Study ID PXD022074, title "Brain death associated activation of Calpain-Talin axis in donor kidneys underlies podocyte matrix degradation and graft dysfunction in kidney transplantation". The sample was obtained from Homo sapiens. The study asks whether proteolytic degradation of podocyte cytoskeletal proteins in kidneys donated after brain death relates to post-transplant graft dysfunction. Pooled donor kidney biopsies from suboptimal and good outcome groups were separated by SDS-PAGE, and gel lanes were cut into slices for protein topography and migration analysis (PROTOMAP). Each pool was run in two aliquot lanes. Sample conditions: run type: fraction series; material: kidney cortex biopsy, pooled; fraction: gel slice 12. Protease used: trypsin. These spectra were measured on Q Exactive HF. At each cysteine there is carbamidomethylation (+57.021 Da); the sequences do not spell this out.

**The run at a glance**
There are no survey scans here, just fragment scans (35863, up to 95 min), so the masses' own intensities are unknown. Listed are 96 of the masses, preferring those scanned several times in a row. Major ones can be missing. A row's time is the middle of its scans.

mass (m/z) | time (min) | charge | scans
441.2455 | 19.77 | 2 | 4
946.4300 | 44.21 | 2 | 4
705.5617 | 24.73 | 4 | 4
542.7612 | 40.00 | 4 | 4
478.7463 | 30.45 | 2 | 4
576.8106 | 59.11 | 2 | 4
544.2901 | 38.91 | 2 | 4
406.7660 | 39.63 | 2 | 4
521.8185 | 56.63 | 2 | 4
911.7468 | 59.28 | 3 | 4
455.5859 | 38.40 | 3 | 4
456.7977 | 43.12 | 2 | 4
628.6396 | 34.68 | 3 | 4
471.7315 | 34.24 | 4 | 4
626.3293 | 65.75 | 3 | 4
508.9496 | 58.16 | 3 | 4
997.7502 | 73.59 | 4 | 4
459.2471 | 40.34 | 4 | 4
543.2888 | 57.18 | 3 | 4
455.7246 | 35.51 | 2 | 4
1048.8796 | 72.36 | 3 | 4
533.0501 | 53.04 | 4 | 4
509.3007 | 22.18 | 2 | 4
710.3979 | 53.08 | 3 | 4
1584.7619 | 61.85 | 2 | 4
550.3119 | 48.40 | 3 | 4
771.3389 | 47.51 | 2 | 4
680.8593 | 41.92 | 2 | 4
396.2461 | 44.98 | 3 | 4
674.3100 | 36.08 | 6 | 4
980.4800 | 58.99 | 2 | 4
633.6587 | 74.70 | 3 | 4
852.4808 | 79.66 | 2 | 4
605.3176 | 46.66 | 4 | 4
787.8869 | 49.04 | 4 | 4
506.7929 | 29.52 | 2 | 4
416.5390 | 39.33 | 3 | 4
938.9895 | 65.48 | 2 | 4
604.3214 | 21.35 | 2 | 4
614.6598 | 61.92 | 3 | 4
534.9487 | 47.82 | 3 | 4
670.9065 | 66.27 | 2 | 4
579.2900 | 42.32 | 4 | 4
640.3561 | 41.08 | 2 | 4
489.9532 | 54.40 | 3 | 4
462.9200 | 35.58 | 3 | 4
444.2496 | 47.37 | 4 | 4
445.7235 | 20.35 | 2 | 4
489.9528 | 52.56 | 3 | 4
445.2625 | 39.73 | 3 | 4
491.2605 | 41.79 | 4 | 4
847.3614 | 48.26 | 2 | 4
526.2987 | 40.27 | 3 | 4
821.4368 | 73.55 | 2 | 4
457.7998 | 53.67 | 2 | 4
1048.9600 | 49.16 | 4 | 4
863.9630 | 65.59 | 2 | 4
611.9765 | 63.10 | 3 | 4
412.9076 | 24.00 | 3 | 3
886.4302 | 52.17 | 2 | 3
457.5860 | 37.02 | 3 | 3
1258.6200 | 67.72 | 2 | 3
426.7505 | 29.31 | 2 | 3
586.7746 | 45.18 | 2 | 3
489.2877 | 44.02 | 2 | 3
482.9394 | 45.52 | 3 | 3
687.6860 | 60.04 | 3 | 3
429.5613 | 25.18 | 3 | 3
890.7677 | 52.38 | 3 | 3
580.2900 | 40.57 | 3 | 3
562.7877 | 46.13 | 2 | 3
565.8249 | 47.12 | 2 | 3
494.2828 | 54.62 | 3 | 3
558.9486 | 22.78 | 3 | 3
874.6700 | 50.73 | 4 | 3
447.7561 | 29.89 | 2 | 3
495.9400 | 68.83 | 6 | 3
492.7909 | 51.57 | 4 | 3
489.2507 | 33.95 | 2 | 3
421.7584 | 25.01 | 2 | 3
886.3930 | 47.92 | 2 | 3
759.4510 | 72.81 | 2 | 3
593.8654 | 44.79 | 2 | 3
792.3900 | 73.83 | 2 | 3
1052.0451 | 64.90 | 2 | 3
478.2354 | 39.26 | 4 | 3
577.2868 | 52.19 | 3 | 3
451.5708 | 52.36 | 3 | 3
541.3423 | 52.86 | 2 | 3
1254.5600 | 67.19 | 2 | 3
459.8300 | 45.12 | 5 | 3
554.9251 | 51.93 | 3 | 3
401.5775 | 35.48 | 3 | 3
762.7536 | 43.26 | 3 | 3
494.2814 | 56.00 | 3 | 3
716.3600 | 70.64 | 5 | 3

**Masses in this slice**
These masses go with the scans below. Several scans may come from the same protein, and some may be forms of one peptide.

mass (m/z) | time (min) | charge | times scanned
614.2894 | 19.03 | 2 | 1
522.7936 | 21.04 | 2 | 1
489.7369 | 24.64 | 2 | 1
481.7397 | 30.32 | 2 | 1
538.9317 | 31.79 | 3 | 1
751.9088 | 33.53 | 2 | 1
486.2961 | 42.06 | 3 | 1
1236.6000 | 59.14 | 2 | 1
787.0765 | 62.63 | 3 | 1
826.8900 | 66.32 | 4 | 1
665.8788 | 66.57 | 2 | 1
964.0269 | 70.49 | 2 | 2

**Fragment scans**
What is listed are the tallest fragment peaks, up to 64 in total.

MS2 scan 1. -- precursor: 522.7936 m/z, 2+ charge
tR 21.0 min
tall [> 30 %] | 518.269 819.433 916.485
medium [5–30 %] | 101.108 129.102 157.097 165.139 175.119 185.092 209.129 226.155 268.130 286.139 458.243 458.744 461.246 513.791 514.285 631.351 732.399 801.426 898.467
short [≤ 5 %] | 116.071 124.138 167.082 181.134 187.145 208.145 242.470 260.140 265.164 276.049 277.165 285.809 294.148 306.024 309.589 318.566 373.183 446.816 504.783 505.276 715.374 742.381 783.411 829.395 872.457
Rank 1: KPSTLGANTR
ID confidence: confident
Protein: UDP-glucuronosyltransferase 2A3 (UGT2A3, Q6UWM9)
Fragment ions:
mz,ion
175.119,y1 +R
461.246,y4 +ANT
518.269,y5 +G
631.351,y6 +L
732.399,y7 +T
819.433,y8 +S
916.485,y9 +P
458.744,y9^2+
226.155,b2 +KP
373.183,y3-NH3
715.374,y7-NH3
801.426,y8-H2O
898.467,y9-H2O
208.145,b2-H2O
209.129,b2-NH3
101.108,a1
513.791,prec-H2O^2+
514.285,prec-NH3^2+
157.097,int PS-CO
167.082,int PS-H2O
185.092,int PS
268.130,int PST-H2O
286.139,int PST

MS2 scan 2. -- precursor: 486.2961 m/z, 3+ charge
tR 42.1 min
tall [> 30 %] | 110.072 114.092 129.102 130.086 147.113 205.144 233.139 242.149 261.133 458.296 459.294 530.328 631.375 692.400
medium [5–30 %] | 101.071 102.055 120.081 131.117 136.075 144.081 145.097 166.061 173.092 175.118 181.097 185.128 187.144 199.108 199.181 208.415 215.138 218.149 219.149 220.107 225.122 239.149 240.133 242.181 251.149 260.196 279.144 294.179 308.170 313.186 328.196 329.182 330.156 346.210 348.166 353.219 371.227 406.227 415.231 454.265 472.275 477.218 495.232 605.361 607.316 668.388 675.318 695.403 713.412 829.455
Rank 1: LQKLETLTALQAK
ID confidence: confident
Protein: Acyl-CoA-binding domain-containing protein 5 (ACBD5, Q5T8D3)
Fragment ions:
mz,ion
147.113,y1 +K
218.149,y2 +A
346.210,y3 +Q
459.294,y4 +L
530.328,y5 +A
631.375,y6 +T
242.149,b2 +LQ
713.412,b6
129.102,y1-H2O
130.086,y1-NH3
328.196,y3-H2O
329.182,y3-NH3
225.122,b2-NH3
353.219,b3-NH3
695.403,b6-H2O
313.186,int ALQ
371.227,int KLE
472.275,int KLET
101.071,immonium Q
102.055,immonium E

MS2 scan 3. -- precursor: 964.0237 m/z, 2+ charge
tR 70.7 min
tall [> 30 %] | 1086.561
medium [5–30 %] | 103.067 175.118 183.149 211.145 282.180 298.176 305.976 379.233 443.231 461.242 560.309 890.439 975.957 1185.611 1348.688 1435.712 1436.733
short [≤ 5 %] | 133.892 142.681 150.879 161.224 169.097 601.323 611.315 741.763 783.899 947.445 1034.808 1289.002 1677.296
Rank 1: LPAPLSYVPVPMTGLTDR
ID confidence: confident
Protein: UDP-glucuronosyltransferase 2A3 (UGT2A3, Q6UWM9)
Fragment ions:
mz,ion
175.118,y1 +R
890.439,y8
1086.561,y10 +PV
1185.611,y11 +V
1348.688,y12 +Y
1435.712,y13 +S
211.145,b2 +LP
282.180,b3 +A
379.233,b4 +P
183.149,a2
169.097,int PA
298.176,int PLS
560.309,int PLSYV

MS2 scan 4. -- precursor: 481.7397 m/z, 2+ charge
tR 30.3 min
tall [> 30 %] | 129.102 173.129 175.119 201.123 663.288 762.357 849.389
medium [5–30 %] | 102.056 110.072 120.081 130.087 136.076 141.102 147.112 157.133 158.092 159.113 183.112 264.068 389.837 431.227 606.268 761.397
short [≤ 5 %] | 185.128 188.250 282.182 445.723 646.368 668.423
Rank 1: ISVGGNMER
ID confidence: confident
Protein: UDP-glucuronosyltransferase 2A3 (UGT2A3, Q6UWM9)
Fragment ions:
mz,ion
175.119,y1 +R
606.268,y5
663.288,y6 +G
762.357,y7 +V
849.389,y8 +S
201.123,b2 +IS
158.092,y1-NH3
183.112,b2-H2O
282.182,b3-H2O
173.129,a2
102.056,immonium E

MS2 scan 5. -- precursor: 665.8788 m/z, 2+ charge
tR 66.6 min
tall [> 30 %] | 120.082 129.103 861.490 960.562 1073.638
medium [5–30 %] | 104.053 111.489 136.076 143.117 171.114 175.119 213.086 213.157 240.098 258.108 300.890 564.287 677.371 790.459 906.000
Rank 1: QEIVALLNAFGR
ID confidence: confident
Protein: ERO1-like protein beta (ERO1B, Q86YB8)
Fragment ions:
mz,ion
175.119,y1 +R
564.287,y5
677.371,y6 +L
790.459,y7 +L
861.490,y8 +A
960.562,y9 +V
1073.638,y10 +I
258.108,b2 +QE
240.098,b2-H2O
143.117,int VA-CO
171.114,int VA
120.082,immonium F

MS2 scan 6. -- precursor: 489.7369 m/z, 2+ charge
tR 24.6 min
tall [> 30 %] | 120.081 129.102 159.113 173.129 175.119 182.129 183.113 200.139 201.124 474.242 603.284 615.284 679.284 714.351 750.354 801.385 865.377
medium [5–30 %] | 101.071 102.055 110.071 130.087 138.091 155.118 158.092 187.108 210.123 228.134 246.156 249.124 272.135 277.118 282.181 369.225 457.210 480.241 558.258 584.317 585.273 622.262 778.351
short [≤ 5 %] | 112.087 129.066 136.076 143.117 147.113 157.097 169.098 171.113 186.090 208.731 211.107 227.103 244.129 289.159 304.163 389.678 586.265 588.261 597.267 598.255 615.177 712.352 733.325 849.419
Compared with scan 4, this peptide measures about 15.99 Da heavier. Recurring here: scan 4's b2 and y1. Moved by the same mass: scan 4's y5 to 622.262, y6 to 679.284, y7 to 778.351, y8 to 865.377.
Rank 1: ISVGGNM(+15.99)ER
ID confidence: confident
Protein: UDP-glucuronosyltransferase 2A3 (UGT2A3, Q6UWM9)
Fragment ions:
mz,ion
175.119,y1 +R
304.163,y2 +E
622.262,y5 +GNM(+15.99)
679.284,y6 +G
778.351,y7 +V
389.678,y7^2+
865.377,y8 +S
201.124,b2 +IS
158.092,y1-NH3
615.284,y6-CH4SO
714.351,y7-CH4SO
801.385,y8-CH4SO
183.113,b2-H2O
282.181,b3-H2O
173.129,a2
244.129,int SVG
102.055,immonium E
112.087,immonium R-NH3

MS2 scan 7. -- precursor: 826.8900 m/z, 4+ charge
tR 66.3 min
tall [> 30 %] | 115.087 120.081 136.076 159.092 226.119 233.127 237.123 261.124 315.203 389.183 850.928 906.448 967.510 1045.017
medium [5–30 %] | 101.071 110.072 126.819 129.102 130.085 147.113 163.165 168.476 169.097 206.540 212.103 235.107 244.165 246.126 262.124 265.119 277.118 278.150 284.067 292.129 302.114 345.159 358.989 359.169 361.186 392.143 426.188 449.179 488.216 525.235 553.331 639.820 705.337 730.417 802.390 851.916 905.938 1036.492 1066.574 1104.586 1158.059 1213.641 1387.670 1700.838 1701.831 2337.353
Rank 1: TYWDFEFPQPYQPNFEFVGGLHCKPAK selected as M+2
ID confidence: leaning
Not ruled out: TYWDFEFPQ(+0.98)PYQPNFEFVGGLHCKPAK selected as M+1 (doubtful)
Protein: UDP-glucuronosyltransferase 2A3 (UGT2A3, Q6UWM9)
Fragment ions for the first candidate:
mz,ion
147.113,y1 +K
315.203,y3 +PA
967.510,y9
1066.574,y10 +V
1213.641,y11 +F
802.390,y14^2+ +NFE
1700.838,y15 +P
850.928,y15^2+
1045.017,y18^2+ +PYQ
265.119,b2 +TY
129.102,y1-H2O
130.085,y1-NH3
905.938,y16-H2O^2+
906.448,y16-NH3^2+
1036.492,y18-NH3^2+
237.123,a2
169.097,int PA
212.103,int PN
226.119,int PQ
233.127,int PY-CO
261.124,int PY
277.118,int FE
292.129,int YQ
302.114,int WD
359.169,int PNF
361.186,int FVGG
389.183,int QPY
392.143,int DFE
426.188,int HCK
449.179,int WDF
101.071,immonium Q
110.072,immonium H
120.081,immonium F
136.076,immonium Y
159.092,immonium W
1701.831,y15 iso1

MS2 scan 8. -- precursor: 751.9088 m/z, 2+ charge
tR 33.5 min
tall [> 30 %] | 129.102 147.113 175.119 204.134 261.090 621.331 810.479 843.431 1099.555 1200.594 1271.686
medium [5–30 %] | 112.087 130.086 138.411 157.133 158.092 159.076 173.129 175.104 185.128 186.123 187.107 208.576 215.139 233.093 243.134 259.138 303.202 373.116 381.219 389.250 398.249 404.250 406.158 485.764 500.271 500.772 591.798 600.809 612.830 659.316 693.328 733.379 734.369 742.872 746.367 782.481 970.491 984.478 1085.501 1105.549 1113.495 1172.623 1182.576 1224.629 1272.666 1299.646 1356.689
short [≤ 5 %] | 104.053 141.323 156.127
Rank 1: ALGRPTTLCETVGK
ID confidence: fairly confident
Protein: UDP-glucuronosyltransferase 2A3 (UGT2A3, Q6UWM9)
Fragment ions:
mz,ion
147.113,y1 +K
204.134,y2 +G
303.202,y3 +V
404.250,y4 +T
693.328,y6 +CE
1105.549,y10
185.128,b2 +AL
398.249,b4 +GR
810.479,b8
485.764,b9^2+ +C
1099.555,b10 +E
1200.594,b11 +T
600.809,b11^2+
1356.689,b13 +VG
129.102,y1-H2O
130.086,y1-NH3
186.123,y2-H2O
187.107,y2-NH3
381.219,b4-NH3
1182.576,b11-H2O
591.798,b11-H2O^2+
157.133,a2
782.481,a8
112.087,immonium R-NH3

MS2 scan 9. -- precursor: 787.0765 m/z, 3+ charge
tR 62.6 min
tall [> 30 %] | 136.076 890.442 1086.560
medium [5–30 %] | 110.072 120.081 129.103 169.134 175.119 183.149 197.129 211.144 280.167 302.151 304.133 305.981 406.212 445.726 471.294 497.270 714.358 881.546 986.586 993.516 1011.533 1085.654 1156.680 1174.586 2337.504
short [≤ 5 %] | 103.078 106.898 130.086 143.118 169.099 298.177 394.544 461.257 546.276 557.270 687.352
Relative to scan 3, this peptide measures about 432.17 Da heavier. Shared peaks include that scan's y1, y8 and y10. Shifted by that mass: that scan's b3 to 714.358 (b7 here).
Rank 1: SCGKLPAPLSYVPVPMTGLTDR
ID confidence: fairly confident
Protein: UDP-glucuronosyltransferase 2A3 (UGT2A3, Q6UWM9)
Fragment ions:
mz,ion
175.119,y1 +R
890.442,y8
445.726,y8^2+
1086.560,y10 +PV
546.276,b5
714.358,b7 +PA
406.212,b8^2+ +P
1011.533,b10 +LS
1174.586,b11 +Y
993.516,b10-H2O
497.270,b10-H2O^2+
169.099,int PA
169.134,int VP-CO
183.149,int LP-CO
197.129,int VP
211.144,int LP
280.167,int PLS-H2O
298.177,int PLS
136.076,immonium Y

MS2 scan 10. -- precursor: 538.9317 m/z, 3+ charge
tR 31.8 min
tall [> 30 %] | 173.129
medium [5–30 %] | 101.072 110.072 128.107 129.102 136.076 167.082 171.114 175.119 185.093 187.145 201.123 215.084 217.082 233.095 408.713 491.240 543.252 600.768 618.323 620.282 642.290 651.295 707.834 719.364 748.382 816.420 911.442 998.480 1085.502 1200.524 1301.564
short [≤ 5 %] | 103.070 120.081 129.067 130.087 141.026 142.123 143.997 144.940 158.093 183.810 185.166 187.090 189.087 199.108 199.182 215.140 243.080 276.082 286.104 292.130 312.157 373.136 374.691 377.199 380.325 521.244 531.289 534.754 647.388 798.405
Rank 1: TVITDSSYKENAMR
ID confidence: confident
Protein: UDP-glucuronosyltransferase 2A3 (UGT2A3, Q6UWM9)
Fragment ions:
mz,ion
175.119,y1 +R
377.199,y3 +AM
491.240,y4 +N
620.282,y5 +E
748.382,y6 +K
374.691,y6^2+
911.442,y7 +Y
998.480,y8 +S
1085.502,y9 +S
543.252,y9^2+
1200.524,y10 +D
600.768,y10^2+
1301.564,y11 +T
651.295,y11^2+
707.834,y12^2+ +I
201.123,b2 +TV
158.093,y1-NH3
642.290,y11-H2O^2+
173.129,a2
187.145,int IT-CO
189.087,int TD-CO
215.140,int IT
217.082,int TD
136.076,immonium Y

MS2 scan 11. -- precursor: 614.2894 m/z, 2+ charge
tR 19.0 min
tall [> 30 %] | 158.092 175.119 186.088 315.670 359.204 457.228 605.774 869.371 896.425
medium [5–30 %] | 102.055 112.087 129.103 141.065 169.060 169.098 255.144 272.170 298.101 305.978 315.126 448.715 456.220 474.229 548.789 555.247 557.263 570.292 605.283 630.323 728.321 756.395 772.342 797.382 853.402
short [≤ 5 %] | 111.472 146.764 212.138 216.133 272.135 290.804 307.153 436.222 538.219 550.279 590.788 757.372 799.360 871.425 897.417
Rank 1: NAEPADRDSPR
ID confidence: confident
Protein: UDP-N-acetylhexosamine pyrophosphorylase-like protein 1 (UAP1L1, Q3KQV9)
Fragment ions:
mz,ion
175.119,y1 +R
272.170,y2 +P
359.204,y3 +S
474.229,y4 +D
630.323,y5 +R
315.670,y5^2+
457.228,y8^2+ +PAD
557.263,y10^2+ +AE
186.088,b2 +NA
315.126,b3 +E
869.371,b8
255.144,y2-NH3
456.220,y4-H2O
307.153,y5-NH3^2+
728.321,y6-NH3
799.360,y7-NH3
896.425,y8-NH3
448.715,y8-NH3^2+
169.060,b2-NH3
298.101,b3-NH3
158.092,a2
605.283,prec-H2O^2+
605.774,prec-NH3^2+
169.098,int PA
272.135,int DR
555.247,int PADRD
102.055,immonium E
112.087,immonium R-NH3

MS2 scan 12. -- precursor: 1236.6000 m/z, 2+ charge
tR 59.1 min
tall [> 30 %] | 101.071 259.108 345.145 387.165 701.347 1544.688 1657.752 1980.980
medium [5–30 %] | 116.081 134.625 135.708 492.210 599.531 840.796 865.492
Rank 1: EFQSPLILDEDQAREPQLQES
ID confidence: tentative
Protein: UDP-N-acetylhexosamine pyrophosphorylase-like protein 1 (UAP1L1, Q3KQV9), if the peptide is right
Fragment ions:
mz,ion
701.347,y6
1544.688,y13
1657.752,y14 +L
1980.980,y17 +PLI
492.210,b4
345.145,y3-H2O
259.108,b2-H2O
387.165,b3-H2O
101.071,immonium Q

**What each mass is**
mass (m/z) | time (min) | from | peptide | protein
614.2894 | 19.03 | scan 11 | NAEPADRDSPR | UAP1L1
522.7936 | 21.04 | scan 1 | KPSTLGANTR | UGT2A3
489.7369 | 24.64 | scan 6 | ISVGGNM(+15.99)ER | UGT2A3
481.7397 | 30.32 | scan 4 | ISVGGNMER | UGT2A3
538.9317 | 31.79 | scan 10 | TVITDSSYKENAMR | UGT2A3
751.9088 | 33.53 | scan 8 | ALGRPTTLCETVGK | UGT2A3
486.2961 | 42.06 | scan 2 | LQKLETLTALQAK | ACBD5
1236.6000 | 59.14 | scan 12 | EFQSPLILDEDQAREPQLQES (uncertain) | UAP1L1, if the peptide is right
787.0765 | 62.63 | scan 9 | SCGKLPAPLSYVPVPMTGLTDR | UGT2A3
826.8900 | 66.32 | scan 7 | TYWDFEFPQPYQPNFEFVGGLHCKPAK selected as M+2 (uncertain) | UGT2A3
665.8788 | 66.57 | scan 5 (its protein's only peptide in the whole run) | QEIVALLNAFGR | ERO1B (rests on one peptide)
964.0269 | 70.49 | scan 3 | LPAPLSYVPVPMTGLTDR | UGT2A3

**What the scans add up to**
- Scans 1, 3, 4, 6, 7, 8, 9 and 10: 7 peptides of UDP-glucuronosyltransferase 2A3 (UGT2A3, Q6UWM9). These scans cover residues 172-202, 237-250, 258-284, 341-350 and 429-442 of its 527 residues.